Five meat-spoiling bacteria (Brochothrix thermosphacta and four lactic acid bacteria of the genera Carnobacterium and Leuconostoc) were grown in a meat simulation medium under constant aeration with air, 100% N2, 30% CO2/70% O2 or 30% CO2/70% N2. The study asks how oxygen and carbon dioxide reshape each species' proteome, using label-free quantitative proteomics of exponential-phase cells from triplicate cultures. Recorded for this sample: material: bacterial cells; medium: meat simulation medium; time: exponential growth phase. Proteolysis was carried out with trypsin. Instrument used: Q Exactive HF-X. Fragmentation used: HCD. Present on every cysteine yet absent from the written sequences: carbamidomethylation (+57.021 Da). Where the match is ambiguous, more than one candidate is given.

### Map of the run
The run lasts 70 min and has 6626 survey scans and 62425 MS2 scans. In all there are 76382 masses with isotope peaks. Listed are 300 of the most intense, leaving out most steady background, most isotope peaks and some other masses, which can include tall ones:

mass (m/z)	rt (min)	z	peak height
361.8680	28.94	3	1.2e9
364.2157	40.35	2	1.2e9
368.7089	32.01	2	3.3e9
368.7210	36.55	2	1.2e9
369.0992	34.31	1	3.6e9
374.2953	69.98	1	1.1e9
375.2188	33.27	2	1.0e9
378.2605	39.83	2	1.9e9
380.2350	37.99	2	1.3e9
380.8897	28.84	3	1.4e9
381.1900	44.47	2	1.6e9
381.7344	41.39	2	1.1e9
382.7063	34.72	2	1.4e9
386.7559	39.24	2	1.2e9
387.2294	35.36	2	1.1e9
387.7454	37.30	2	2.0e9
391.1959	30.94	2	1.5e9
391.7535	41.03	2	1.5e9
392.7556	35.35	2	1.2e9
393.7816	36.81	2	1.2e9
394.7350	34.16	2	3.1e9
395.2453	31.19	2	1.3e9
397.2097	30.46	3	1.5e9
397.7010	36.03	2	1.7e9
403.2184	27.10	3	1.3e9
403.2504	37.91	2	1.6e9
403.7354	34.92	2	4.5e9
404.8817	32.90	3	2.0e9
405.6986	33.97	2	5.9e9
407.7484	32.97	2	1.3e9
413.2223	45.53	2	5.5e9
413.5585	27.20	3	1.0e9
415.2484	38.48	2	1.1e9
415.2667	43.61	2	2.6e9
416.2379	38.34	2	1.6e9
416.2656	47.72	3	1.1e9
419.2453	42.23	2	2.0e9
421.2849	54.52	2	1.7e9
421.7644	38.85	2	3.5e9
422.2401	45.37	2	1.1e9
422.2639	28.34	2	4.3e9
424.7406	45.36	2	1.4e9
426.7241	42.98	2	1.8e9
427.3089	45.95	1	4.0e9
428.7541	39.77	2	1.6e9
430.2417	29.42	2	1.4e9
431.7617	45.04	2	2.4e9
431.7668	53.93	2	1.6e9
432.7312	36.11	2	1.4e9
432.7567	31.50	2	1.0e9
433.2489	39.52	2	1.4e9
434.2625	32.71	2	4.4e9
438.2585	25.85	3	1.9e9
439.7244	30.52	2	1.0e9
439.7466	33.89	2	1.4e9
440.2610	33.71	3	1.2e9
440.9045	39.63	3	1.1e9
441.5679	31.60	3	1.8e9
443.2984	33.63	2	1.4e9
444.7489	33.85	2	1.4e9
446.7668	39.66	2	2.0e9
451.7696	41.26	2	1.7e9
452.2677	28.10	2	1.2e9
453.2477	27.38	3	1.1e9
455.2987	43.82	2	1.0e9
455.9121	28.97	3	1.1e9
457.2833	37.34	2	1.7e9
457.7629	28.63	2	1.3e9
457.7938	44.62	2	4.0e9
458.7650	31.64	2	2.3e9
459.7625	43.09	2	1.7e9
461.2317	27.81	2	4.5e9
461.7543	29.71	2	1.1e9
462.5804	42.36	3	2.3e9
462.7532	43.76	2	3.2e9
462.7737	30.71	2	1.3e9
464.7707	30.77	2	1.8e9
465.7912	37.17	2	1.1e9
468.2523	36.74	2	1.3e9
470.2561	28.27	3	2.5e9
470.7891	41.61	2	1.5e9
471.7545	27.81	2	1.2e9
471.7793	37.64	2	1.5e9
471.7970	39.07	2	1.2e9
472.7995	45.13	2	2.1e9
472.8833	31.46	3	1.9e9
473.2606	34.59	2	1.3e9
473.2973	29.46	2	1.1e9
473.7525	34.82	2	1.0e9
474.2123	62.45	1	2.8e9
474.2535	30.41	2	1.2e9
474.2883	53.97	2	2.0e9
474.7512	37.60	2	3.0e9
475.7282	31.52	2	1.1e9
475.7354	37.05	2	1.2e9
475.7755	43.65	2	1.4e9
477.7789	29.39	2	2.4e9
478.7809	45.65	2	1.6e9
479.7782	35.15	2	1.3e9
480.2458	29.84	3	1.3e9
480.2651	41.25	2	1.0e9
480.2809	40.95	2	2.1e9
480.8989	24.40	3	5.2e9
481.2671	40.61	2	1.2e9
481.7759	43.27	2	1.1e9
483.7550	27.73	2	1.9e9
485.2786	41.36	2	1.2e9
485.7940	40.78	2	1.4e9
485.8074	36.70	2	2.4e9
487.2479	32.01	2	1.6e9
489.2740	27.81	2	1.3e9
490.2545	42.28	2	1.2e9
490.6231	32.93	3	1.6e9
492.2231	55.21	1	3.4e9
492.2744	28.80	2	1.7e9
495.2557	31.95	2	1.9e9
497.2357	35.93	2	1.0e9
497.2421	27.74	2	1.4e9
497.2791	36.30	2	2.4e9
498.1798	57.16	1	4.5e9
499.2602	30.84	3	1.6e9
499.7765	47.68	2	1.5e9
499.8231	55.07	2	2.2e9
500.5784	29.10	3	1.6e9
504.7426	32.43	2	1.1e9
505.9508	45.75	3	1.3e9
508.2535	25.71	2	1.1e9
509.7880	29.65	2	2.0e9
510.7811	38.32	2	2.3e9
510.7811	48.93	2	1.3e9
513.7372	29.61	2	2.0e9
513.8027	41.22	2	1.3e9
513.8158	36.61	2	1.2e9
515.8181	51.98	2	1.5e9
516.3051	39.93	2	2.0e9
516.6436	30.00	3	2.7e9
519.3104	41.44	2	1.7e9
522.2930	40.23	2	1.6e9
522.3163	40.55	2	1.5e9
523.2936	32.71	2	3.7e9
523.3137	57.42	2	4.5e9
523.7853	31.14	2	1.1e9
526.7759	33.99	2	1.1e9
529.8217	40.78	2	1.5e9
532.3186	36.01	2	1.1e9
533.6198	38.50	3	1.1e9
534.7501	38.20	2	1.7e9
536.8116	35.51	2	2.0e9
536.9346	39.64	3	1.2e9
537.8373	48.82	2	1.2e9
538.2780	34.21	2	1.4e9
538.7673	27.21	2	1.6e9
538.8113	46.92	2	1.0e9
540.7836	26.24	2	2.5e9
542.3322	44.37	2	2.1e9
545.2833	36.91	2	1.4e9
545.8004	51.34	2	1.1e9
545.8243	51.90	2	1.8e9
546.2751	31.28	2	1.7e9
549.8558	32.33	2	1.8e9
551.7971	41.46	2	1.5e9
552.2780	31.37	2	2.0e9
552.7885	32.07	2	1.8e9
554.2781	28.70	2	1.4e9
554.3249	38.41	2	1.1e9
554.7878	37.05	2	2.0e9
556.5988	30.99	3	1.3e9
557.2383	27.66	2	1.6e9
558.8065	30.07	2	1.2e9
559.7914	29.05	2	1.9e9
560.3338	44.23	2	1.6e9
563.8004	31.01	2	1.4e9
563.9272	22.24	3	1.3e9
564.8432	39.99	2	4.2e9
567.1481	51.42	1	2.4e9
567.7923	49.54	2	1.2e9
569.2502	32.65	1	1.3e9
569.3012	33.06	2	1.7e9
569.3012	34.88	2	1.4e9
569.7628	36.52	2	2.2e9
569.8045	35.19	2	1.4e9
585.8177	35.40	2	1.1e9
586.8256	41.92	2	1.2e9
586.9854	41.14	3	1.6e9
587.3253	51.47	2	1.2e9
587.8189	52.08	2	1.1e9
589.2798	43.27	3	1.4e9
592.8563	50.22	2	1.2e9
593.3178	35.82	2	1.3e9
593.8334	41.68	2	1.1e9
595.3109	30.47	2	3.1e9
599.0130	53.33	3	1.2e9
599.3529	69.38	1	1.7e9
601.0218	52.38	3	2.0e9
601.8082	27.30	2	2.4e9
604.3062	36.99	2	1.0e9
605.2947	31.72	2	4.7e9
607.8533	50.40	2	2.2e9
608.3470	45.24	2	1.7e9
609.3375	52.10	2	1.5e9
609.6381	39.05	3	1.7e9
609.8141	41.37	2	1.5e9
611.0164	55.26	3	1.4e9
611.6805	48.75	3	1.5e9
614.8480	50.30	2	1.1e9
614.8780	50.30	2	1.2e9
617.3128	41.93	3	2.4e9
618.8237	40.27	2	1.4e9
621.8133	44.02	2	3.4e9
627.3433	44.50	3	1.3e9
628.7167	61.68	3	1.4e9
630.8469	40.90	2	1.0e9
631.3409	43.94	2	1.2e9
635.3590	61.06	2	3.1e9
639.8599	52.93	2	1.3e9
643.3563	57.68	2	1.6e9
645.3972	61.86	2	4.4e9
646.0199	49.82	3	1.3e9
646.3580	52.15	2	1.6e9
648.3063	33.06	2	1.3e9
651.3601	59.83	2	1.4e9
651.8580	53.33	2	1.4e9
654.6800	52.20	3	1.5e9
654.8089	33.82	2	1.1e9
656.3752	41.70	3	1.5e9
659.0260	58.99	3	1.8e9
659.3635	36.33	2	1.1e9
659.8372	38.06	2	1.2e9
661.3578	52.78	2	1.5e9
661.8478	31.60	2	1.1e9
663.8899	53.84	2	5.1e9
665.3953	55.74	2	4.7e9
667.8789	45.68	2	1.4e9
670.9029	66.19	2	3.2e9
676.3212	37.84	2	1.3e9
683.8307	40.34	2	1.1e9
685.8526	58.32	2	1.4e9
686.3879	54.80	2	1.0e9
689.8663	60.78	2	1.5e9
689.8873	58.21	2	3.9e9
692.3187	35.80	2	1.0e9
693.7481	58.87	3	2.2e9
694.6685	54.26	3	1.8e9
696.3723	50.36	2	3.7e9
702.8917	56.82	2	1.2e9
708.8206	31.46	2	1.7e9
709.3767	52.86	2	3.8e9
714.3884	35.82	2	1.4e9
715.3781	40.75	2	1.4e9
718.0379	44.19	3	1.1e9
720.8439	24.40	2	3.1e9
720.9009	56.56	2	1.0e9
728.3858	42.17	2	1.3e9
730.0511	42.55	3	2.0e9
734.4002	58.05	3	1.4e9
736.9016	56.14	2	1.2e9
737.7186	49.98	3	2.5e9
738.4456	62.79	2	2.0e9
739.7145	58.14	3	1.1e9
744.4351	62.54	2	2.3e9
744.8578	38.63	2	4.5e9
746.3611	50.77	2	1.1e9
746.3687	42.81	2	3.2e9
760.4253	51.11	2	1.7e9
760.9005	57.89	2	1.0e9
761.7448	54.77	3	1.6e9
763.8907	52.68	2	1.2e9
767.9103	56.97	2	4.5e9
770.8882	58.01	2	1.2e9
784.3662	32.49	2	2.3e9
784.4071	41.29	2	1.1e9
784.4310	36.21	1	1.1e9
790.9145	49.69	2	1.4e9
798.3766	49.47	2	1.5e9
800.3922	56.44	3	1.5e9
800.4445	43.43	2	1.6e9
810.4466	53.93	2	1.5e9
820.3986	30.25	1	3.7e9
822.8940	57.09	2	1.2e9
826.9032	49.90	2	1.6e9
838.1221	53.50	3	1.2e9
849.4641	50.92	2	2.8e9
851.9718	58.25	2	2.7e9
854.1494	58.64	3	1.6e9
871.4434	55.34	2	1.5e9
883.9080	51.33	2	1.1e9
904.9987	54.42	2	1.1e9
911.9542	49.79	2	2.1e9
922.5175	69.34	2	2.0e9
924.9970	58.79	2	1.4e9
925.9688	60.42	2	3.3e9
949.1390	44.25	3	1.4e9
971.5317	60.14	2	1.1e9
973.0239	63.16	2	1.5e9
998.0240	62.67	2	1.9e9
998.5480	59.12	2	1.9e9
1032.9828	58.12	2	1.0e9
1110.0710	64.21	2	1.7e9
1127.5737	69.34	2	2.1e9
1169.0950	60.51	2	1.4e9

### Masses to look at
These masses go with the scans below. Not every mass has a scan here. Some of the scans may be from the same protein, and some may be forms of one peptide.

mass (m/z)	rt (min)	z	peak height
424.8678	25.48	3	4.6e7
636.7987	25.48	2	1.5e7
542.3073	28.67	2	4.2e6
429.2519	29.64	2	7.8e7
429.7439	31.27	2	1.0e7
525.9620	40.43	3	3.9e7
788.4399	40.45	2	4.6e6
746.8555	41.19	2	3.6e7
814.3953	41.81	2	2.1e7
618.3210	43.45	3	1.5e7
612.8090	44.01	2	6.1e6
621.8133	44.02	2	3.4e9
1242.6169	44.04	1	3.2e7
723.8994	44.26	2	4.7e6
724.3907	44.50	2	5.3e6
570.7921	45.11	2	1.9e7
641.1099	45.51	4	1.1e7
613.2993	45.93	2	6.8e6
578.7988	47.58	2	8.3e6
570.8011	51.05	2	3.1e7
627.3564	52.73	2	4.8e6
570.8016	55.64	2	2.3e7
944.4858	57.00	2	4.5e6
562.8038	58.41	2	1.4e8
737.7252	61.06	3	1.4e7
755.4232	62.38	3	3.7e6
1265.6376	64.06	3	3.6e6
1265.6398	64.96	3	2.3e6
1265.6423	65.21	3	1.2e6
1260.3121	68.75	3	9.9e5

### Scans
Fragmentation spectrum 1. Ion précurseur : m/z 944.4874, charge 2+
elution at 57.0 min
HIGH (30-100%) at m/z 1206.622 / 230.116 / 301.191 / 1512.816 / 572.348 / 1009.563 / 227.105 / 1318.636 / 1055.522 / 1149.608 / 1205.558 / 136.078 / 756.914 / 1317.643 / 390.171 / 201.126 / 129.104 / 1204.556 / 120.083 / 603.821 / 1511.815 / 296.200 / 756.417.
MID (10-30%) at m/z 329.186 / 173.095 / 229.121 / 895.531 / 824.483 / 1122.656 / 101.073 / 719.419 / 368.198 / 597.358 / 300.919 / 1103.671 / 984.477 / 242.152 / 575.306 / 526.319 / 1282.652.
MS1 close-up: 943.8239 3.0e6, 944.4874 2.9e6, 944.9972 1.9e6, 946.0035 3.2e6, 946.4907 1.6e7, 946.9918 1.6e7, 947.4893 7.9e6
Match: LTVYENIAYAM(+15.99)EVVEK
Assignment confidence: weak
Other candidates: nothing close
Source protein: Cell division ATP-binding protein FtsE (ftsE, A0AAW9JU31), if the peptide is right
Assigned peaks: {"136.078": "Y immonium", "296.200": "b3-18", "984.477": "y8", "1055.522": "y9", "1282.652": "y11"}

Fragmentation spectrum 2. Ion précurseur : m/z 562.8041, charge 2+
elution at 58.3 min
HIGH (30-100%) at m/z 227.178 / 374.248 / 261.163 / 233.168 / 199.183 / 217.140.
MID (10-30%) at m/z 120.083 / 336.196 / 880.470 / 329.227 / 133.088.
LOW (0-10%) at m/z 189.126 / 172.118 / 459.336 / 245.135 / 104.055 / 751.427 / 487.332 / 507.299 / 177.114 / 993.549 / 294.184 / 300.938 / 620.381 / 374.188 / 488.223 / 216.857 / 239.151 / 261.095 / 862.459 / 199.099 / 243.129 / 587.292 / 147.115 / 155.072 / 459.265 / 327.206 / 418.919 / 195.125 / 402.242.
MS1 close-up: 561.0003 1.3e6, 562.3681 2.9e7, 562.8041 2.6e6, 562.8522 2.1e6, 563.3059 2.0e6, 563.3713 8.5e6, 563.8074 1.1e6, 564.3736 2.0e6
Match: MIEMLNVFK
Assignment confidence: very strong
Other candidates: nothing close
Source protein: Cell division ATP-binding protein FtsE (ftsE, A0AAW9JU31)
Assigned peaks: {"104.055": "M immonium", "120.083": "F immonium", "147.115": "y1", "217.140": "a2", "245.135": "b2", "294.184": "y2", "507.299": "y4", "620.381": "y5", "751.427": "y6", "862.459": "y7-18", "880.470": "y7", "993.549": "y8"}

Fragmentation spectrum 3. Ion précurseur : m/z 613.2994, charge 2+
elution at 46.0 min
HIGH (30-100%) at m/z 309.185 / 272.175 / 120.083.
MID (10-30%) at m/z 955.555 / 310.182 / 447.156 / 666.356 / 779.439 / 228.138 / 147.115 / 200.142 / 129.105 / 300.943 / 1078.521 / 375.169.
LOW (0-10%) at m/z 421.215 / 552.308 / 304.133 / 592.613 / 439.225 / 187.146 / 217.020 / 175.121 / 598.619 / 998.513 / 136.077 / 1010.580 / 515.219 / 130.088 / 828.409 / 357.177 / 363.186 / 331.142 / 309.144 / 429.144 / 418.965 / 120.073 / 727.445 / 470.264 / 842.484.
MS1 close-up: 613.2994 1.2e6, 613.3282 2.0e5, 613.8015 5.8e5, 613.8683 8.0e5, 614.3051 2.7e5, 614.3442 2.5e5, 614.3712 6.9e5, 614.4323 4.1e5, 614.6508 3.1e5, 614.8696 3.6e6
Match: FN(-17.03)SDINLEYK
Assignment confidence: moderate
Other candidates: nothing close
Source protein: Phosphocarrier protein HPr (RAK27_07445, A0AAW9JPW0), if the peptide is right
Assigned peaks: {"120.083": "F immonium", "129.105": "y1-18", "130.088": "y1-17", "136.077": "Y immonium", "147.115": "y1", "304.133": "a3", "310.182": "y2", "421.215": "y3-18", "429.144": "b4-18", "439.225": "y3", "447.156": "b4", "470.264": "int INLE", "552.308": "y4", "666.356": "y5", "779.439": "y6", "1078.521": "y9"}

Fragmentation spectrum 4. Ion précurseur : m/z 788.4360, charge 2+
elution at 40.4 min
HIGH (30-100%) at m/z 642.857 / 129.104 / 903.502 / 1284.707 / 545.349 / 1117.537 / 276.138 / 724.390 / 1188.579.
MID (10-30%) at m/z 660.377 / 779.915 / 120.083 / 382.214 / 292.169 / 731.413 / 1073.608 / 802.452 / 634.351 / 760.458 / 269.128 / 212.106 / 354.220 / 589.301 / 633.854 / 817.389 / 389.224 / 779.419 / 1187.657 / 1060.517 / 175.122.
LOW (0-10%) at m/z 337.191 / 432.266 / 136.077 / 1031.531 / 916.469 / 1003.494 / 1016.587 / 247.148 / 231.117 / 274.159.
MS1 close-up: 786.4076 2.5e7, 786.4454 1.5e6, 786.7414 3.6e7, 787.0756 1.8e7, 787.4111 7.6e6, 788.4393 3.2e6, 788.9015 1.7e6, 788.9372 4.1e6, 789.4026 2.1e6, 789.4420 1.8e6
Match: KYPNGITAAN(+0.98)GLTVR
Assignment confidence: very strong
Other candidates: nothing close
Source protein: Cell division ATP-binding protein FtsE (ftsE, A0AAW9JU31)
Assigned peaks: {"136.077": "Y immonium", "175.122": "y1", "212.106": "int PN", "269.128": "int PNG", "274.159": "b2-18", "292.169": "b2", "382.214": "int PNGI", "389.224": "b3", "545.349": "y5", "633.854": "y13-18(2+)", "634.351": "y13-18(2+) M+1", "642.857": "y13(2+)", "660.377": "y6", "724.390": "y14(2+)", "731.413": "y7", "802.452": "y8", "903.502": "y9", "1016.587": "y10", "1031.531": "b10", "1073.608": "y11", "1187.657": "y12", "1284.707": "y13"}

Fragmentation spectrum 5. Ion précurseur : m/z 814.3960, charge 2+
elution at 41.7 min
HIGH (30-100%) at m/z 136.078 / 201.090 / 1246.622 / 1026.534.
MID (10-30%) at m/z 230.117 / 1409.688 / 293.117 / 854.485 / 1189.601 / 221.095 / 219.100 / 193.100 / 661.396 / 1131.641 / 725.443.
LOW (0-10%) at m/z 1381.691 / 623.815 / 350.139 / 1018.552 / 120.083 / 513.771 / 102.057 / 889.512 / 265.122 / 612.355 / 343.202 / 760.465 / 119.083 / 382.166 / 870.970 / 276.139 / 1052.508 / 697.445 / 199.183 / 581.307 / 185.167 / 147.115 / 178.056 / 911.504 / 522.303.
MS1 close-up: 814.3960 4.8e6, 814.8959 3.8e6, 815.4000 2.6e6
Match: IVRDQLEGDYGYEA
Assignment confidence: very strong
Other candidates: nothing close
Source protein: Cell division ATP-binding protein FtsE (ftsE, A0AAW9JU31)
Assigned peaks: {"102.057": "E immonium", "136.078": "Y immonium", "185.167": "a2", "193.100": "int YG-28", "201.090": "y2-18", "219.100": "y2", "221.095": "int YG", "265.122": "int YE-28", "293.117": "int YE", "350.139": "int GYE", "382.166": "y3", "513.771": "b9(2+)", "612.355": "b5", "623.815": "b11(2+)", "697.445": "a6", "725.443": "b6", "854.485": "b7", "911.504": "b8", "1026.534": "b9", "1189.601": "b10", "1246.622": "b11", "1381.691": "a12", "1409.688": "b12"}

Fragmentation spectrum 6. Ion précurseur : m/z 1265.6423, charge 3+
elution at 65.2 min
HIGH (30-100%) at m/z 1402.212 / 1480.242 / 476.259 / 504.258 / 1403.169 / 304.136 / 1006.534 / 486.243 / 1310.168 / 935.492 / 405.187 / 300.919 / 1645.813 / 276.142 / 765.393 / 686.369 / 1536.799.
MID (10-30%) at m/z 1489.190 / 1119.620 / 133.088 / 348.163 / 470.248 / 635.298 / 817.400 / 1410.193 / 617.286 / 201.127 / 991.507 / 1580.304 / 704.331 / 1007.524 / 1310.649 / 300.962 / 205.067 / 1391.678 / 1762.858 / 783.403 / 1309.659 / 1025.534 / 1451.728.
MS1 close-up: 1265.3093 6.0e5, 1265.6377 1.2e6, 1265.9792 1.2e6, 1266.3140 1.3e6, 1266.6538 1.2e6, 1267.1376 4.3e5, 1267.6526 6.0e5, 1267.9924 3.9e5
Match: SIM(+15.99)GVMSLGVGQGADVVITAEGADEAEAIAGIEETMKK isolated at M+1
Assignment confidence: strong
Other candidates: nothing close
Source protein: Phosphocarrier protein HPr (RAK27_07445, A0AAW9JPW0)
Assigned peaks: {"201.127": "b2", "205.067": "int M(+15.99)G", "304.136": "int M(+15.99)GV", "348.163": "b3", "405.187": "b4", "476.259": "a5", "486.243": "b5-18", "504.258": "b5", "617.286": "b6-18", "635.298": "b6", "704.331": "b7-18", "765.393": "y6", "817.400": "b8-18", "935.492": "y8", "991.507": "b10", "1006.534": "y9", "1119.620": "y10", "1309.659": "y26(2+)", "1310.168": "y26(2+) M+1", "1402.212": "y28(2+)", "1451.728": "y29(2+)", "1480.242": "y30(2+)", "1536.799": "y31(2+)", "1580.304": "y32(2+)", "1645.813": "y33(2+)", "1762.858": "y17"}

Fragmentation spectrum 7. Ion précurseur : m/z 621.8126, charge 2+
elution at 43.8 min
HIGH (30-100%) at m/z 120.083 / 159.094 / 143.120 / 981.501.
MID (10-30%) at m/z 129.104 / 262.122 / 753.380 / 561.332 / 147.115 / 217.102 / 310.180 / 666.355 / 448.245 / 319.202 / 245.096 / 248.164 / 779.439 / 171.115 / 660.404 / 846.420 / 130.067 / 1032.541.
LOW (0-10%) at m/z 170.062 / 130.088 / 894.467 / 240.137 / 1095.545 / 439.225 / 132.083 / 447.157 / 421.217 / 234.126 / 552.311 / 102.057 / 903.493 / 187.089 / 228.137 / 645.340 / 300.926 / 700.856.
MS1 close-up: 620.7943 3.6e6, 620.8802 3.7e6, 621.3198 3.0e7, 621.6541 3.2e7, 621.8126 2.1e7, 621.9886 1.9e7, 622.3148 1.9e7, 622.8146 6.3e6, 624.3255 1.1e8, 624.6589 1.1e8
Match: FNSDINLEYK
Assignment confidence: very strong
Other candidates: nothing close
Source protein: Phosphocarrier protein HPr (RAK27_07445, A0AAW9JPW0)
Assigned peaks: {"102.057": "E immonium", "120.083": "F immonium", "129.104": "y1-18", "130.088": "y1-17", "147.115": "y1", "228.137": "int IN", "234.126": "a2", "245.096": "b2-17", "262.122": "b2", "310.180": "y2", "421.217": "y3-18", "439.225": "y3", "447.157": "b4-17", "552.311": "y4", "666.355": "y5", "779.439": "y6", "894.467": "y7", "981.501": "y8", "1095.545": "y9"}

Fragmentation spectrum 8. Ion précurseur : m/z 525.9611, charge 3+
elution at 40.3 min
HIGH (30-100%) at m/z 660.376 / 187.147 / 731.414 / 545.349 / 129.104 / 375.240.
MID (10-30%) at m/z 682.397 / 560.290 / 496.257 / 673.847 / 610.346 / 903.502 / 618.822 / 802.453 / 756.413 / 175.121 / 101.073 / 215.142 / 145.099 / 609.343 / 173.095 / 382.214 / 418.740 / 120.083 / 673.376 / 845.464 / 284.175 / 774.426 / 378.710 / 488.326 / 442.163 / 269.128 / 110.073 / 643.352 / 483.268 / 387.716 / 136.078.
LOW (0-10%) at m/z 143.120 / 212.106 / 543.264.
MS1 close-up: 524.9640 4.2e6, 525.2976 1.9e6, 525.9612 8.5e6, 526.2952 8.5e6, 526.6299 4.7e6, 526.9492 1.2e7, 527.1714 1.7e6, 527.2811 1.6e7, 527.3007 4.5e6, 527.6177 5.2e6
The same neutral mass as scan 4, at another charge and at about the same time. Recurring here: that scan's y1, y5, y6, y7, y8 and y9.
Match: KYPNGITAAN(+0.98)GLTVR
Assignment confidence: very strong
Other candidates: nothing close
Source protein: Cell division ATP-binding protein FtsE (ftsE, A0AAW9JU31)
Assigned peaks: {"136.078": "Y immonium", "145.099": "int TA-28", "173.095": "int TA", "175.121": "y1", "187.147": "int IT-28", "212.106": "int PN", "215.142": "int IT", "269.128": "int PNG", "375.240": "y3", "378.710": "b7-18(2+)", "382.214": "int PNGI", "387.716": "b7(2+)", "488.326": "y4", "543.264": "b5-17", "545.349": "y5", "560.290": "b5", "643.352": "y6-17", "660.376": "y6", "673.376": "b6", "731.414": "y7", "756.413": "b7-18", "774.426": "b7", "802.453": "y8", "845.464": "b8", "903.502": "y9"}

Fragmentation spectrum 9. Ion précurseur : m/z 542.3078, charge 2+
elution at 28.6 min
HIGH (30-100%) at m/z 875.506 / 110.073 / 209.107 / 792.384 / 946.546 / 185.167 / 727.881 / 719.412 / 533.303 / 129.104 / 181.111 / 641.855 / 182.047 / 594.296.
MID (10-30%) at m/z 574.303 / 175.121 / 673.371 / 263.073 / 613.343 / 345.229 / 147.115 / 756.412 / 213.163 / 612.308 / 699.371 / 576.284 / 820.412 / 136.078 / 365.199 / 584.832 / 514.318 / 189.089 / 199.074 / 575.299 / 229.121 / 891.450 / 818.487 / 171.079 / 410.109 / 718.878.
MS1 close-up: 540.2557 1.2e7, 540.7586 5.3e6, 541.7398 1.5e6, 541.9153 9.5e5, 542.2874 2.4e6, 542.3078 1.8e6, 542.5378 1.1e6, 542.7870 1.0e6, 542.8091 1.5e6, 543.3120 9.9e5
Match: HAGVSVATVSR
Assignment confidence: very strong
Other candidates: nothing close
Source protein: LacI family DNA-binding transcriptional regulator (RAK27_09720, A0AAW9JR36)
Assigned peaks: {"110.073": "H immonium", "175.121": "y1", "181.111": "a2", "209.107": "b2", "365.199": "b4", "719.412": "y7", "818.487": "y8", "875.506": "y9", "946.546": "y10"}
Looks chimeric with: DM(+15.99)M(+15.99)VNDGIR [z=2] - b2 263.073, y3 345.229, b3 410.109, y5 574.303, y6 673.371, y7 820.412

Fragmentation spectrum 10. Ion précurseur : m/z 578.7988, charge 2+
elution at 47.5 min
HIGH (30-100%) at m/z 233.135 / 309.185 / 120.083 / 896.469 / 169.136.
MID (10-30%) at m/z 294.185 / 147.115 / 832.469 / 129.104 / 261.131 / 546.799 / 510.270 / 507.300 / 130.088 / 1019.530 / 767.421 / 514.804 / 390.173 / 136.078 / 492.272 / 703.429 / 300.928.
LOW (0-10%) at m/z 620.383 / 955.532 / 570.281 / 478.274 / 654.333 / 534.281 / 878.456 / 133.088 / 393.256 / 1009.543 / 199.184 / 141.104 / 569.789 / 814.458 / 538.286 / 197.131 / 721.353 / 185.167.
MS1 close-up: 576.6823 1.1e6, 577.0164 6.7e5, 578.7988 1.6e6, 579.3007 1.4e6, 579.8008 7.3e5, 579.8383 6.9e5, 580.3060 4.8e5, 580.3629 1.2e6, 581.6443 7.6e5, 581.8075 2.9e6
Compared with scan 2, the neutral mass is about 31.99 Da heavier. The peaks in common include that scan's y1, y2, y4 and y5.
Match: M(+15.99)IEM(+15.99)LNVFK
Assignment confidence: very strong
Other candidates: nothing close
Source protein: Cell division ATP-binding protein FtsE (ftsE, A0AAW9JU31)
Assigned peaks: {"120.083": "F immonium", "129.104": "y1-18", "130.088": "y1-17", "147.115": "y1", "197.131": "b2-64", "233.135": "a2", "261.131": "b2", "294.185": "y2", "390.173": "b3", "393.256": "y3", "507.300": "y4", "546.799": "parent-64(2+)", "569.789": "parent-18(2+)", "570.281": "parent-17(2+)", "620.383": "y5", "767.421": "y6", "832.469": "y7-64", "878.456": "y7-18", "896.469": "y7", "1009.543": "y8"}

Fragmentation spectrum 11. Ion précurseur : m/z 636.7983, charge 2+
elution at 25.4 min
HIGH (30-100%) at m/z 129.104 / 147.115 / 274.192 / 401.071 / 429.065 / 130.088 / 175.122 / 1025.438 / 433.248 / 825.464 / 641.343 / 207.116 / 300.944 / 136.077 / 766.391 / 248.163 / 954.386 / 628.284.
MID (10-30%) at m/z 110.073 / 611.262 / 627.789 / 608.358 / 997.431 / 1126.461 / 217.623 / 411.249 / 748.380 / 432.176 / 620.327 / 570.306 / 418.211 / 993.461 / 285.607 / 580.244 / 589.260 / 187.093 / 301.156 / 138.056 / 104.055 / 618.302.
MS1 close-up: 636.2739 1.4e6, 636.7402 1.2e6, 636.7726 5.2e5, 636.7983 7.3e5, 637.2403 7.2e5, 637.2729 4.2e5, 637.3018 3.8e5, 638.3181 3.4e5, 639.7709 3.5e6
Match: MMYREENATK
Assignment confidence: strong
Other candidates: nothing close
Source protein: Cell division ATP-binding protein FtsE (ftsE, A0AAW9JU31)
Assigned peaks: {"104.055": "M immonium", "129.104": "y1-18", "130.088": "y1-17", "136.077": "Y immonium", "147.115": "y1", "248.163": "y2", "433.248": "y4", "627.789": "parent-18(2+)", "628.284": "parent-17(2+)", "954.386": "b7", "993.461": "y8-17", "997.431": "a8", "1025.438": "b8", "1126.461": "b9"}

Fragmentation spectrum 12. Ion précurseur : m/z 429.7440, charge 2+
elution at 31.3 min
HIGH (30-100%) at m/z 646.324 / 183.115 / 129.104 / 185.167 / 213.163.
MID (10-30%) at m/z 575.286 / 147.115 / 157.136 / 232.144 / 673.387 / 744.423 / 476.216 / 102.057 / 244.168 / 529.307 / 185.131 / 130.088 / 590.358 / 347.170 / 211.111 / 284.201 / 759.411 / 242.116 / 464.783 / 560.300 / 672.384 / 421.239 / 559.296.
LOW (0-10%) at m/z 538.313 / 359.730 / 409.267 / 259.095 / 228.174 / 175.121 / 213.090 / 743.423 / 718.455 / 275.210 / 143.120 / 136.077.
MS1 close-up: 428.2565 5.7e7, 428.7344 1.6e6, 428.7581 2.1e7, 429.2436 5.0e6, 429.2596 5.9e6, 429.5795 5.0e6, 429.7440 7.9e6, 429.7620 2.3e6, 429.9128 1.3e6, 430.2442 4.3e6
Match: VLAVEN(+0.98)GR
Assignment confidence: very strong
Other candidates: nothing close
Source protein: Cell division ATP-binding protein FtsE (ftsE, A0AAW9JU31)
Assigned peaks: {"102.057": "E immonium", "175.121": "y1", "185.167": "a2", "213.163": "b2", "232.144": "y2", "284.201": "b3", "347.170": "y3", "476.216": "y4", "575.286": "y5", "646.324": "y6", "759.411": "y7"}

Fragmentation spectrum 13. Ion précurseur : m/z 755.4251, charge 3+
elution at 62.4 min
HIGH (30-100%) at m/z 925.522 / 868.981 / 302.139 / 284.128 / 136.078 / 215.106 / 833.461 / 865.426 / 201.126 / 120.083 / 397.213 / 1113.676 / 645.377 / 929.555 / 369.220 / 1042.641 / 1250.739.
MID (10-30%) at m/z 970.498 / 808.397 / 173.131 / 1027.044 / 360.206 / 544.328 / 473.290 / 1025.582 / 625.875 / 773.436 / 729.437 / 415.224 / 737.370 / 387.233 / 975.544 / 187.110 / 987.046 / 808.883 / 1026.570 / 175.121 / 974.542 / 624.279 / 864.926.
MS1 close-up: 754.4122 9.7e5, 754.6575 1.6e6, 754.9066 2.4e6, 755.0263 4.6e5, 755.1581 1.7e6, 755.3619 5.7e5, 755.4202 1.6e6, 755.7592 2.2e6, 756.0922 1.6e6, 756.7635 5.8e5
Match: VDSIIASNDVHALSILQEALR
Assignment confidence: very strong
Other candidates: nothing close
Source protein: LacI family DNA-binding transcriptional regulator (RAK27_09720, A0AAW9JR36)
Assigned peaks: {"173.131": "int SI-28", "175.121": "y1", "187.110": "a2", "201.126": "int SI", "215.106": "b2", "284.128": "b3-18", "302.139": "b3", "397.213": "b4-18", "415.224": "b4", "625.875": "y11(2+)", "729.437": "y6", "833.461": "y15(2+)", "868.981": "y16(2+)", "925.522": "y17(2+)", "929.555": "y8", "1025.582": "y19(2+)", "1042.641": "y9", "1113.676": "y10", "1250.739": "y11"}

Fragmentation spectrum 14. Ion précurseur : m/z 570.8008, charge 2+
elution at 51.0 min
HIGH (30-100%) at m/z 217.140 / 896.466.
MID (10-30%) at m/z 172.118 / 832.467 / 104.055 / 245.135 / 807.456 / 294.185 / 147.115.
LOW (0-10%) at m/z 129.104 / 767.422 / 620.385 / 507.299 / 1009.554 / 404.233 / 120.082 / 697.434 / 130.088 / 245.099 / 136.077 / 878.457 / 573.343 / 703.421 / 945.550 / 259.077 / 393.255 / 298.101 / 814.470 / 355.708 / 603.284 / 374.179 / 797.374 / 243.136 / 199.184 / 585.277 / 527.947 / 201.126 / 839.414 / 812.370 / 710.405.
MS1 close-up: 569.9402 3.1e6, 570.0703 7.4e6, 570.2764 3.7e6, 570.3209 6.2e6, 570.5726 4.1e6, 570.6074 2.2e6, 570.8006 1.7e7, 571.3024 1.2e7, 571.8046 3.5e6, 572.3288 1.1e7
Against scan 10, the neutral mass is about 16.00 Da lighter. The peaks in common include scan 10's y1, y2, y3, y4, y5, y6, y7 and y8. Shifted by that mass: that scan's b2 to 245.135, b3 to 374.179.
Match: MIEM(+15.99)LNVFK
Assignment confidence: very strong
Other candidates: nothing close
Source protein: Cell division ATP-binding protein FtsE (ftsE, A0AAW9JU31)
Assigned peaks: {"104.055": "M immonium", "120.082": "F immonium", "129.104": "y1-18", "130.088": "y1-17", "147.115": "y1", "217.140": "a2", "243.136": "int IE", "245.135": "b2", "294.185": "y2", "374.179": "b3", "393.255": "y3", "507.299": "y4", "620.385": "y5", "703.421": "y6-64", "767.422": "y6", "832.467": "y7-64", "878.457": "y7-18", "896.466": "y7", "945.550": "y8-64", "1009.554": "y8"}
Looks chimeric with: KNLIEVPM(+15.99)VESTIPHEVIGR [z=4] - y5 573.343, b6 697.434, y6 710.405, y7 807.456

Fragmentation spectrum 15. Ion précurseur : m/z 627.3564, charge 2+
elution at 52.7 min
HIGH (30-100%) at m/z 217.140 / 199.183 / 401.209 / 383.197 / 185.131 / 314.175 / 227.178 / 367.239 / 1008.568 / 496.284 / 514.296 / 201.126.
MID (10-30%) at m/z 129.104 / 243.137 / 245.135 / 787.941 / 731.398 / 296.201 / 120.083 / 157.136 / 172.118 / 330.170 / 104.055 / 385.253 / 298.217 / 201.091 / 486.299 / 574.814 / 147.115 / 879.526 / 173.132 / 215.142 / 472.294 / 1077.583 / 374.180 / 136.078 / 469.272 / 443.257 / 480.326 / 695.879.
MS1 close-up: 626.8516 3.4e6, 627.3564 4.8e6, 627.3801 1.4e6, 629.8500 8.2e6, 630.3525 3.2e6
Match: MIEMLNVFKK isolated at M+1
Assignment confidence: weak
Other candidates: nothing close
Source protein: Cell division ATP-binding protein FtsE (ftsE, A0AAW9JU31), if the peptide is right
Assigned peaks: {"104.055": "M immonium", "120.083": "F immonium", "129.104": "y1-18", "147.115": "y1", "217.140": "a2", "245.135": "b2", "374.180": "b3", "879.526": "y7", "1008.568": "y8"}

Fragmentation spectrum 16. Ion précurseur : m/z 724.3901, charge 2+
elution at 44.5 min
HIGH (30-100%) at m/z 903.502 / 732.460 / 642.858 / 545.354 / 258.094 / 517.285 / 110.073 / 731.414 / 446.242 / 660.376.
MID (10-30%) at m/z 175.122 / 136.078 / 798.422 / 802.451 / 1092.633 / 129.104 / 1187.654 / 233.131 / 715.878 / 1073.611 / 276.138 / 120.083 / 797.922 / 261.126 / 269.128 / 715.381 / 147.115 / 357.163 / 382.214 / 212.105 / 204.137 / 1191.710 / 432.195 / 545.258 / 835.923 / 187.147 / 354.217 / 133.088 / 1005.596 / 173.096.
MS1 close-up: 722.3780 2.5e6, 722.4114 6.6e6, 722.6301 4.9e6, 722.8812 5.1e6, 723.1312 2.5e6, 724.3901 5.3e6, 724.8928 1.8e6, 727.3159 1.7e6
Against scan 4, the neutral mass is about 128.09 Da lighter. Shared peaks include that scan's y1, y6, y7, y8, y9, y11, y12 and y13(2+). Moved by the same mass: that scan's b3 to 261.126 (b2 here).
Match: YPNGITAAN(+0.98)GLTVR
Assignment confidence: very strong
Other candidates: nothing close
Source protein: Cell division ATP-binding protein FtsE (ftsE, A0AAW9JU31)
Assigned peaks: {"136.078": "Y immonium", "173.096": "int TA", "175.122": "y1", "212.105": "int PN", "233.131": "a2", "261.126": "b2", "269.128": "int PNG", "357.163": "b3-18", "382.214": "int PNGI", "432.195": "b4", "642.858": "y13(2+)", "660.376": "y6", "715.381": "parent-18(2+)", "715.878": "parent-17(2+)", "731.414": "y7", "802.451": "y8", "903.502": "y9", "1073.611": "y11", "1187.654": "y12"}

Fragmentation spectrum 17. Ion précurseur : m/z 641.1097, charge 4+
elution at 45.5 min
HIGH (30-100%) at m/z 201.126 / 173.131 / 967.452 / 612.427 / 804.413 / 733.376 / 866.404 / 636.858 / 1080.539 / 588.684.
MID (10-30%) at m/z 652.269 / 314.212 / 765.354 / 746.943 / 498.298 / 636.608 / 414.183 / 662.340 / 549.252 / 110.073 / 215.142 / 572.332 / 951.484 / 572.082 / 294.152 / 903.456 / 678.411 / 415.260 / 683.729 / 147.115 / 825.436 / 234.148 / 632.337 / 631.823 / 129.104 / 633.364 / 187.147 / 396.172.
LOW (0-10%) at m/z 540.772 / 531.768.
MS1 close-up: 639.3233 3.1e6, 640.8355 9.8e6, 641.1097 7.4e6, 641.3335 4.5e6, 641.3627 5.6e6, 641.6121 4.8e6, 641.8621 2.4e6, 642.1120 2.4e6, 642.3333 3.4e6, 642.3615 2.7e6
Match: EFHVVADTGIHARPATLLVQTASK
Assignment confidence: strong
Other candidates: nothing close
Source protein: Phosphocarrier protein HPr (RAK27_07445, A0AAW9JPW0)
Assigned peaks: {"110.073": "H immonium", "129.104": "y1-18", "147.115": "y1", "234.148": "y2", "396.172": "b3-18", "414.183": "b3", "498.298": "y14(3+)", "572.082": "y22(4+)", "572.332": "y22(4+) M+1", "588.684": "y17(3+)", "633.364": "y6", "636.608": "parent-18(4+)", "636.858": "parent-17(4+)", "678.411": "y13(2+)", "683.729": "y20(3+)", "746.943": "y14(2+)"}
Looks chimeric with: GGTNFAAIENMR [z=2] - y4 549.252, y5 662.340, y6 733.376, y7 804.413, y8 951.484

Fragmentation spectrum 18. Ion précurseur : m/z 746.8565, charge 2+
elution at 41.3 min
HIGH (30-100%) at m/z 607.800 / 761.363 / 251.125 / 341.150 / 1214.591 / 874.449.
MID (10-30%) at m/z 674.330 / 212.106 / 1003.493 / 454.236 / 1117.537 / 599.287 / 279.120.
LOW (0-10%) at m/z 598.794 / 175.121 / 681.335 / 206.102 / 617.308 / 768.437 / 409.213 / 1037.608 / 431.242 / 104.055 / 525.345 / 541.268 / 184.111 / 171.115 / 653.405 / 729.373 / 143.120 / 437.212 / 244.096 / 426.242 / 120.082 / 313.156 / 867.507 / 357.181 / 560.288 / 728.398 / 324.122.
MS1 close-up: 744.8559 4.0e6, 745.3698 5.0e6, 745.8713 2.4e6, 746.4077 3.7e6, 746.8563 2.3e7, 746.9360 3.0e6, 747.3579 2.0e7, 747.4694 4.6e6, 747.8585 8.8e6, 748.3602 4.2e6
Match: MFPNELSGGEQQR
Assignment confidence: very strong
Other candidates: nothing close
Source protein: Cell division ATP-binding protein FtsE (ftsE, A0AAW9JU31)
Assigned peaks: {"104.055": "M immonium", "120.082": "F immonium", "175.121": "y1", "184.111": "int PN-28", "212.106": "int PN", "244.096": "int NE", "251.125": "a2", "279.120": "b2", "341.150": "int PNE", "357.181": "int NEL", "431.242": "y3", "454.236": "int PNEL", "541.268": "int PNELS", "560.288": "y4", "598.794": "y11-18(2+)", "607.800": "y11(2+)", "617.308": "y5", "674.330": "y6", "681.335": "y12(2+)", "761.363": "y7", "874.449": "y8", "1003.493": "y9", "1117.537": "y10", "1214.591": "y11"}

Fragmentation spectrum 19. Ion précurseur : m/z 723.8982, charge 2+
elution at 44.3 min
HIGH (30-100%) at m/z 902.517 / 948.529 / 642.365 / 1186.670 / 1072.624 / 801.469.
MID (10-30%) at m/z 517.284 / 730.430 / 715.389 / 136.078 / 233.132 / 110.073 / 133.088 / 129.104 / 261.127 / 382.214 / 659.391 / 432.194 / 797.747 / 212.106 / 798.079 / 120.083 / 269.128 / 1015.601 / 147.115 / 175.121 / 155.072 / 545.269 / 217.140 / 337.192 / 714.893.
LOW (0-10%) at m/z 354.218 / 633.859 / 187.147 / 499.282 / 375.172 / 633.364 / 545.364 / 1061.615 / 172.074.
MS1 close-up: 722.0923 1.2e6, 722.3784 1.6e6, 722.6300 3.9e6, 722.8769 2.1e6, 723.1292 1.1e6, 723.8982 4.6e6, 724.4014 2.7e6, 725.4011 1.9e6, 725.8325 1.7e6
Relative to scan 16, the neutral mass is about 0.98 Da lighter. Shared peaks include that scan's b2, b4 and y1. Shifted by that mass: scan 16's y6 to 659.391, y7 to 730.430, y8 to 801.469, y9 to 902.517, y11 to 1072.624.
Match: YPNGITAANGLTVR
Assignment confidence: very strong
Other candidates: nothing close
Source protein: Cell division ATP-binding protein FtsE (ftsE, A0AAW9JU31)
Assigned peaks: {"136.078": "Y immonium", "172.074": "int NG", "175.121": "y1", "212.106": "int PN", "233.132": "a2", "261.127": "b2", "269.128": "int PNG", "375.172": "b3", "382.214": "int PNGI", "432.194": "b4", "633.364": "y13-18(2+)", "642.365": "y13(2+)", "659.391": "y6", "714.893": "parent-18(2+)", "715.389": "parent-17(2+)", "730.430": "y7", "801.469": "y8", "902.517": "y9", "1015.601": "y10", "1072.624": "y11", "1186.670": "y12"}

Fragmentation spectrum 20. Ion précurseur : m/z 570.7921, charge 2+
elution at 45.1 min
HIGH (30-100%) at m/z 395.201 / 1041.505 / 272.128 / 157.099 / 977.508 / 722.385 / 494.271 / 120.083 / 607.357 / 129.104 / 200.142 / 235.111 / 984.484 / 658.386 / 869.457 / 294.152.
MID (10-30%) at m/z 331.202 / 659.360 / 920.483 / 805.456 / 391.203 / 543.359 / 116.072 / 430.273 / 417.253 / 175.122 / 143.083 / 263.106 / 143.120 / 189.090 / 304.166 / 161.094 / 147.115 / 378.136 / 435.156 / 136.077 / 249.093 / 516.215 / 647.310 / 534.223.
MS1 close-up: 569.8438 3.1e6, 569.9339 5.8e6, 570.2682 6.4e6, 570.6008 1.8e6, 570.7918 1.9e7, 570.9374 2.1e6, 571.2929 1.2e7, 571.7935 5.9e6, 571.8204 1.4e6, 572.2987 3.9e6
Match: VGDFDLVTM(+15.99)K
Assignment confidence: very strong
Other candidates: nothing close
Source protein: Cell division ATP-binding protein FtsE (ftsE, A0AAW9JU31)
Assigned peaks: {"120.083": "F immonium", "129.104": "a2", "147.115": "y1", "157.099": "b2", "235.111": "int DF-28", "249.093": "int TM(+15.99)", "263.106": "int DF", "272.128": "b3", "294.152": "y2", "331.202": "y3-64", "378.136": "int DFD", "395.201": "y3", "430.273": "y4-64", "435.156": "int GDFD", "494.271": "y4", "516.215": "b5-18", "534.223": "b5", "543.359": "y5-64", "607.357": "y5", "647.310": "b6", "658.386": "y6-64", "722.385": "y6", "805.456": "y7-64", "869.457": "y7", "920.483": "y8-64", "977.508": "y9-64", "984.484": "y8", "1041.505": "y9"}

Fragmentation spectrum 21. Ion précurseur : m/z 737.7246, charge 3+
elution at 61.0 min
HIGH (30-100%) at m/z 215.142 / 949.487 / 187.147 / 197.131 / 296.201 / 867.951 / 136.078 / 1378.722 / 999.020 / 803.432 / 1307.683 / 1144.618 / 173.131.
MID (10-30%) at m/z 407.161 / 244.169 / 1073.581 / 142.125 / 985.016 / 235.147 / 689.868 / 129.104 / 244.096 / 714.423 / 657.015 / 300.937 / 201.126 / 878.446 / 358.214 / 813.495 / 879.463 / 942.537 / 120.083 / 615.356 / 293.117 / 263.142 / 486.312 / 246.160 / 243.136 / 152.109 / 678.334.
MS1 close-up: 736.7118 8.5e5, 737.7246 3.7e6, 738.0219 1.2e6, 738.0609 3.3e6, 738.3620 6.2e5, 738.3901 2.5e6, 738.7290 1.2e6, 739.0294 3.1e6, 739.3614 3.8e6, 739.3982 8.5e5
Match: LTVYENIAYAMEVVEKNPK
Assignment confidence: very strong
Other candidates: nothing close
Source protein: Cell division ATP-binding protein FtsE (ftsE, A0AAW9JU31)
Assigned peaks: {"129.104": "y1-18", "136.078": "Y immonium", "173.131": "int TV-28", "187.147": "a2", "197.131": "b2-18", "201.126": "int TV", "215.142": "b2", "235.147": "y4-17(2+)", "244.096": "int EN", "244.169": "y2", "263.142": "int VY", "293.117": "int YE", "296.201": "b3-18", "358.214": "y3", "407.161": "int YEN", "486.312": "y4", "615.356": "y5", "689.868": "y12(2+)", "714.423": "y6", "803.432": "y14(2+)", "813.495": "y7", "867.951": "y15(2+)", "942.537": "y8", "949.487": "y16(2+)", "999.020": "y17(2+)", "1073.581": "y9", "1144.618": "y10", "1307.683": "y11", "1378.722": "y12"}

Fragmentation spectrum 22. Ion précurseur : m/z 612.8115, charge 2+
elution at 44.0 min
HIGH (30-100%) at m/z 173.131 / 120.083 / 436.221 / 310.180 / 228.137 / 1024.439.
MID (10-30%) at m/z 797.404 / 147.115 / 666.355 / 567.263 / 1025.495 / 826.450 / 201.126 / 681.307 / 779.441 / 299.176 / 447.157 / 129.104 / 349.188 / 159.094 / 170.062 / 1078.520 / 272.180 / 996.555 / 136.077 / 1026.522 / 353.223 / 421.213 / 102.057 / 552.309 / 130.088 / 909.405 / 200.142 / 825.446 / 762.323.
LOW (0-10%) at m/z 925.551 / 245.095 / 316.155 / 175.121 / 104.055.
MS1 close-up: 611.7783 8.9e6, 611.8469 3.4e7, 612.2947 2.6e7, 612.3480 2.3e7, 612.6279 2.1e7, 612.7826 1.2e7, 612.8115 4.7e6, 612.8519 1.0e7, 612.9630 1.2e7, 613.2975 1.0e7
Relative to scan 7, the neutral mass is about 18.00 Da lighter. The peaks in common include scan 7's y1, y2, y4, y5 and y6.
Match: FNSD(-18.01)INLEYK
Assignment confidence: weak
Other candidates: FNS(-18.01)DINLEYK (very weak)
Source protein: Phosphocarrier protein HPr (RAK27_07445, A0AAW9JPW0)
Assigned peaks (top candidate): {"102.057": "E immonium", "120.083": "F immonium", "129.104": "y1-18", "130.088": "y1-17", "136.077": "Y immonium", "147.115": "y1", "245.095": "b2-17", "310.180": "y2", "421.213": "y3-18", "552.309": "y4", "666.355": "y5", "779.441": "y6"}

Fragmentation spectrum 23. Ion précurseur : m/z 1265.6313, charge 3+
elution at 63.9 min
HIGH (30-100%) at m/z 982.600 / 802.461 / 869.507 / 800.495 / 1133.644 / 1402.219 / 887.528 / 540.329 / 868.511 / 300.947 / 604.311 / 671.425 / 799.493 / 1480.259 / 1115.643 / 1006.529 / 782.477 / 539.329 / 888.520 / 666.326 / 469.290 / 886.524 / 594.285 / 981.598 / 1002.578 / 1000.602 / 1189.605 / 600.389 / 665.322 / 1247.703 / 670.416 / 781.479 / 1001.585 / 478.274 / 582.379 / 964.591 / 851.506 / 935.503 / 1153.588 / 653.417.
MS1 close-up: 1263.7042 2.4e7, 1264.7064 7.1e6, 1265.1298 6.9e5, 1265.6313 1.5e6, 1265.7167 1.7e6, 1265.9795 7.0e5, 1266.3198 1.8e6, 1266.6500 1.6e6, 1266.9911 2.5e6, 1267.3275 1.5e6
Match: SIMGVM(+15.99)SLGVGQ(+0.98)GADVVITAEGADEAEAIAGIEETMKK
Assignment confidence: very weak
Other candidates: SIMGVM(+15.99)SLGVGQGADVVITAEGADEAEAIAGIEETMKK isolated at M+1 (very weak); SIM(+15.99)GVMSLGVGQGADVVITAEGADEAEAIAGIEETMKK isolated at M+1 (very weak)
Source protein: Phosphocarrier protein HPr (RAK27_07445, A0AAW9JPW0), if the peptide is right
Assigned peaks (top candidate): {"935.503": "y8", "1006.529": "y9"}

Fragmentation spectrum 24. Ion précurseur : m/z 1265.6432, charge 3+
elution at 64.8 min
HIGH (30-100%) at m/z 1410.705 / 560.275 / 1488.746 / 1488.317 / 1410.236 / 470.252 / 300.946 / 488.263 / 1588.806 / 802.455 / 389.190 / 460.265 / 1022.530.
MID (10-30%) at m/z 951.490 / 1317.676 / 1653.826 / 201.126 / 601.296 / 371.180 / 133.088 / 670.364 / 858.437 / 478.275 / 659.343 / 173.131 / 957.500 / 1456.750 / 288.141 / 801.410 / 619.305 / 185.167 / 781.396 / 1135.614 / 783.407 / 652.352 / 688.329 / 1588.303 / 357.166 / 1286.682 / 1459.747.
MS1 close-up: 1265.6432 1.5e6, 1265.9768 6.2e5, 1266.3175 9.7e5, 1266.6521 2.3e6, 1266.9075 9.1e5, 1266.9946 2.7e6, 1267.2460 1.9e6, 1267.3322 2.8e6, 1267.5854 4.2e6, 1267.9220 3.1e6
Match: SIMGVMSLGVGQGADVVITAEGADEAEAIAGIEETM(+15.99)KK isolated at M+1
Assignment confidence: weak
Other candidates: SIMGVMSLGVGQ(+0.98)GADVVITAEGADEAEAIAGIEETM(+15.99)KK (very weak)
Source protein: Phosphocarrier protein HPr (RAK27_07445, A0AAW9JPW0), if the peptide is right
Assigned peaks (top candidate): {"173.131": "a2", "201.126": "b2", "288.141": "int MGV", "371.180": "b4-18", "389.190": "b4", "460.265": "a5", "470.252": "b5-18", "488.263": "b5", "601.296": "b6-18", "619.305": "b6", "659.343": "y12-18(2+)", "688.329": "b7-18", "781.396": "y6", "801.410": "b8-18", "858.437": "b9-18", "951.490": "y8", "957.500": "b10-18", "1022.530": "y9", "1135.614": "y10", "1317.676": "y12-18", "1459.747": "y29(2+)", "1588.303": "y32(2+)", "1588.806": "y32(2+) M+1", "1653.826": "y33(2+)"}

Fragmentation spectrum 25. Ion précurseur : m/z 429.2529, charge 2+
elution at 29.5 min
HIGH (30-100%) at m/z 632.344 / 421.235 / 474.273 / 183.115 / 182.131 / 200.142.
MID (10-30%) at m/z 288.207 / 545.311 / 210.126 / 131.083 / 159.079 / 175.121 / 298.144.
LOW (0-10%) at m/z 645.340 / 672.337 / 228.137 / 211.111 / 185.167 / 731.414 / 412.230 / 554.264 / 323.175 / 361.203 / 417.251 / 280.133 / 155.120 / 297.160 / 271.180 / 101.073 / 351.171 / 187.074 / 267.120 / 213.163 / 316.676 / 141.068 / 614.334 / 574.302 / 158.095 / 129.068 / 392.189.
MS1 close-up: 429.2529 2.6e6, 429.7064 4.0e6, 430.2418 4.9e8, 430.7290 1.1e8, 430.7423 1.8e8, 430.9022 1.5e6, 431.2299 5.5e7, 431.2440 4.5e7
Relative to scan 12, the neutral mass is about 0.98 Da lighter. Recurring here: scan 12's b2 and y1. Shifted by that mass: scan 12's y5 to 574.302, y6 to 645.340.
Match: VLAVENGR
Assignment confidence: weak
Other candidates: nothing close
Source protein: Cell division ATP-binding protein FtsE (ftsE, A0AAW9JU31), if the peptide is right
Assigned peaks: {"158.095": "y1-17", "175.121": "y1", "185.167": "a2", "213.163": "b2", "323.175": "y6(2+)", "574.302": "y5", "645.340": "y6"}
Looks chimeric with: QVSAGELR [z=2] - b2 228.137, y2 288.207, y3 417.251, y4 474.273, y5 545.311, y6 632.344, y7 731.414

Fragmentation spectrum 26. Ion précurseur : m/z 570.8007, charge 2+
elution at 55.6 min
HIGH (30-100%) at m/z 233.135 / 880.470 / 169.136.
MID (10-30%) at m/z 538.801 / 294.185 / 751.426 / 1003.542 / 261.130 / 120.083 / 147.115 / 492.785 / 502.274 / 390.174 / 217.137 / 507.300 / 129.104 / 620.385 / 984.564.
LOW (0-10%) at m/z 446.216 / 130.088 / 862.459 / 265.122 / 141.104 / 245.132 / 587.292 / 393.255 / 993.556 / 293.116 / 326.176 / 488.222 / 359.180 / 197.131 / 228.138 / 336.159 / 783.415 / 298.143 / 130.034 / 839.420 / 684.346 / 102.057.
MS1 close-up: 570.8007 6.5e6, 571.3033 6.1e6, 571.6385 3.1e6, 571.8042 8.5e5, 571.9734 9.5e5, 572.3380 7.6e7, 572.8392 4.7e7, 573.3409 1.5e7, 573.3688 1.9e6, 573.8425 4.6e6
The same precursor as scan 14, but 5 min later. A modification may sit on another residue here, which would move the fragments between the two sites. Recurring here: scan 14's y1, y2, y3, y4 and y5.
Match: M(+15.99)IEMLNVFK
Assignment confidence: very strong
Other candidates: nothing close
Source protein: Cell division ATP-binding protein FtsE (ftsE, A0AAW9JU31)
Assigned peaks: {"102.057": "E immonium", "120.083": "F immonium", "129.104": "y1-18", "130.088": "y1-17", "147.115": "y1", "197.131": "b2-64", "228.138": "int LN", "233.135": "a2", "261.130": "b2", "294.185": "y2", "326.176": "b3-64", "359.180": "int MLN", "390.174": "b3", "393.255": "y3", "488.222": "int EMLN", "507.300": "y4", "538.801": "parent-64(2+)", "620.385": "y5", "684.346": "b6-64", "751.426": "y6", "783.415": "b7-64", "862.459": "y7-18", "880.470": "y7", "993.556": "y8"}

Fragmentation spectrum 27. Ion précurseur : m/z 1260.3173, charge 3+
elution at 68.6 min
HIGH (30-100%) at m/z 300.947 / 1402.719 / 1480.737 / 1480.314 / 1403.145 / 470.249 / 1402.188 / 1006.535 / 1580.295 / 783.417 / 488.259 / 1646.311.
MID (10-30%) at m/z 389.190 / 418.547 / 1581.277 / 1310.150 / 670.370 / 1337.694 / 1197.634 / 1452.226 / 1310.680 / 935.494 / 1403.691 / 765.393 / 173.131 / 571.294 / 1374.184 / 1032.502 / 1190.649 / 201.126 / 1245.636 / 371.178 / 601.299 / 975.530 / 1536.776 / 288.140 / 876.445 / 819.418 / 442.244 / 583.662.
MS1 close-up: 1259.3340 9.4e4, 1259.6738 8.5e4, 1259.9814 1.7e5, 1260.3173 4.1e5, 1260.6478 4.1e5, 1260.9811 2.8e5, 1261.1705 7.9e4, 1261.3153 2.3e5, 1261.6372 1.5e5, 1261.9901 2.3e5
Match: SIMGVMSLGVGQGADVVITAEGADEAEAIAGIEETMKK isolated at M+1
Assignment confidence: moderate
Other candidates: SIMGVMSLGVGQ(+0.98)GADVVITAEGADEAEAIAGIEETMKK (very weak)
Source protein: Phosphocarrier protein HPr (RAK27_07445, A0AAW9JPW0)
Assigned peaks (top candidate): {"173.131": "a2", "201.126": "b2", "288.140": "int MGV", "371.178": "b4-18", "389.190": "b4", "470.249": "b5-18", "488.259": "b5", "601.299": "b6-18", "765.393": "y6", "819.418": "b8", "876.445": "b9", "935.494": "y8", "1006.535": "y9", "1032.502": "y20(2+)", "1190.649": "y11", "1245.636": "y24(2+)", "1402.188": "y28(2+)", "1403.691": "b15", "1536.776": "y31(2+)", "1580.295": "y32(2+)"}

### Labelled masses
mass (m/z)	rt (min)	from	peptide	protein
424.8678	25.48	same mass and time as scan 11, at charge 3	MMYREENATK	ftsE
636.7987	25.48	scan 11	MMYREENATK	ftsE
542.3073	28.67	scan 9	HAGVSVATVSR	LacI family DNA-binding transcriptional regulator (A0AAW9JR36)
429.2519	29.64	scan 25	VLAVENGR (uncertain)	ftsE, if the peptide is right
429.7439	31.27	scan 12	VLAVEN(+0.98)GR	ftsE
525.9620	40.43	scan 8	KYPNGITAAN(+0.98)GLTVR	ftsE
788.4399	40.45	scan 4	KYPNGITAAN(+0.98)GLTVR	ftsE
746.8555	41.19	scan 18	MFPNELSGGEQQR	ftsE
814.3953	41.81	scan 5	IVRDQLEGDYGYEA	ftsE
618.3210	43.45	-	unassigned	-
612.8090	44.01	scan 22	FNSD(-18.01)INLEYK (site uncertain)	Phosphocarrier protein HPr (A0AAW9JPW0)
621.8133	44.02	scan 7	FNSDINLEYK	Phosphocarrier protein HPr (A0AAW9JPW0)
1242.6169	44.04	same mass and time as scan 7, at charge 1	FNSDINLEYK	Phosphocarrier protein HPr (A0AAW9JPW0)
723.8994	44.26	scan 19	YPNGITAANGLTVR	ftsE
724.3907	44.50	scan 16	YPNGITAAN(+0.98)GLTVR	ftsE
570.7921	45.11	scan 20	VGDFDLVTM(+15.99)K	ftsE
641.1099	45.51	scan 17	EFHVVADTGIHARPATLLVQTASK	Phosphocarrier protein HPr (A0AAW9JPW0)
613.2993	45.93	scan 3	FN(-17.03)SDINLEYK (uncertain)	Phosphocarrier protein HPr (A0AAW9JPW0), if the peptide is right
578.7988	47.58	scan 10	M(+15.99)IEM(+15.99)LNVFK	ftsE
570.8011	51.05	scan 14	MIEM(+15.99)LNVFK	ftsE
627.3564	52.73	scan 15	MIEMLNVFKK isolated at M+1 (only a guess)	ftsE, if the peptide is right
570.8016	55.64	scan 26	M(+15.99)IEMLNVFK	ftsE
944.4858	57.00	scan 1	LTVYENIAYAM(+15.99)EVVEK (uncertain)	ftsE, if the peptide is right
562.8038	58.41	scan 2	MIEMLNVFK	ftsE
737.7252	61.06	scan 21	LTVYENIAYAMEVVEKNPK	ftsE
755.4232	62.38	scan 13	VDSIIASNDVHALSILQEALR	LacI family DNA-binding transcriptional regulator (A0AAW9JR36)
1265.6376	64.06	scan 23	SIMGVM(+15.99)SLGVGQ(+0.98)GADVVITAEGADEAEAIAGIEETMKK (only a guess)	Phosphocarrier protein HPr (A0AAW9JPW0), if the peptide is right
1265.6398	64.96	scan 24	SIMGVMSLGVGQGADVVITAEGADEAEAIAGIEETM(+15.99)KK isolated at M+1 (uncertain)	Phosphocarrier protein HPr (A0AAW9JPW0), if the peptide is right
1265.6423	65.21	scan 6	SIM(+15.99)GVMSLGVGQGADVVITAEGADEAEAIAGIEETMKK isolated at M+1	Phosphocarrier protein HPr (A0AAW9JPW0)
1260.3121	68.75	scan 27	SIMGVMSLGVGQGADVVITAEGADEAEAIAGIEETMKK isolated at M+1 (uncertain)	Phosphocarrier protein HPr (A0AAW9JPW0)

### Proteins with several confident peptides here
- Scans 2, 4, 5, 8, 10, 11, 12, 14, 16, 18, 19, 20, 21 and 26: 9 peptides of Cell division ATP-binding protein FtsE (ftsE, A0AAW9JU31). These scans cover residues 1-24, 47-56, 61-70, 94-112, 133-145 and 207-228 of its 228 residues. Scans 1, 15 and 25 may belong here too.
- Scans 6, 7, 17, 22 and 27: 3 peptides of Phosphocarrier protein HPr (RAK27_07445, A0AAW9JPW0). These scans cover residues 5-38 and 46-83 of its 88 residues. Scans 3, 23 and 24 may belong here too.
- Scans 9 and 13: 2 peptides of LacI family DNA-binding transcriptional regulator (RAK27_09720, A0AAW9JR36). These scans cover residues 10-20 and 229-249 of its 326 residues.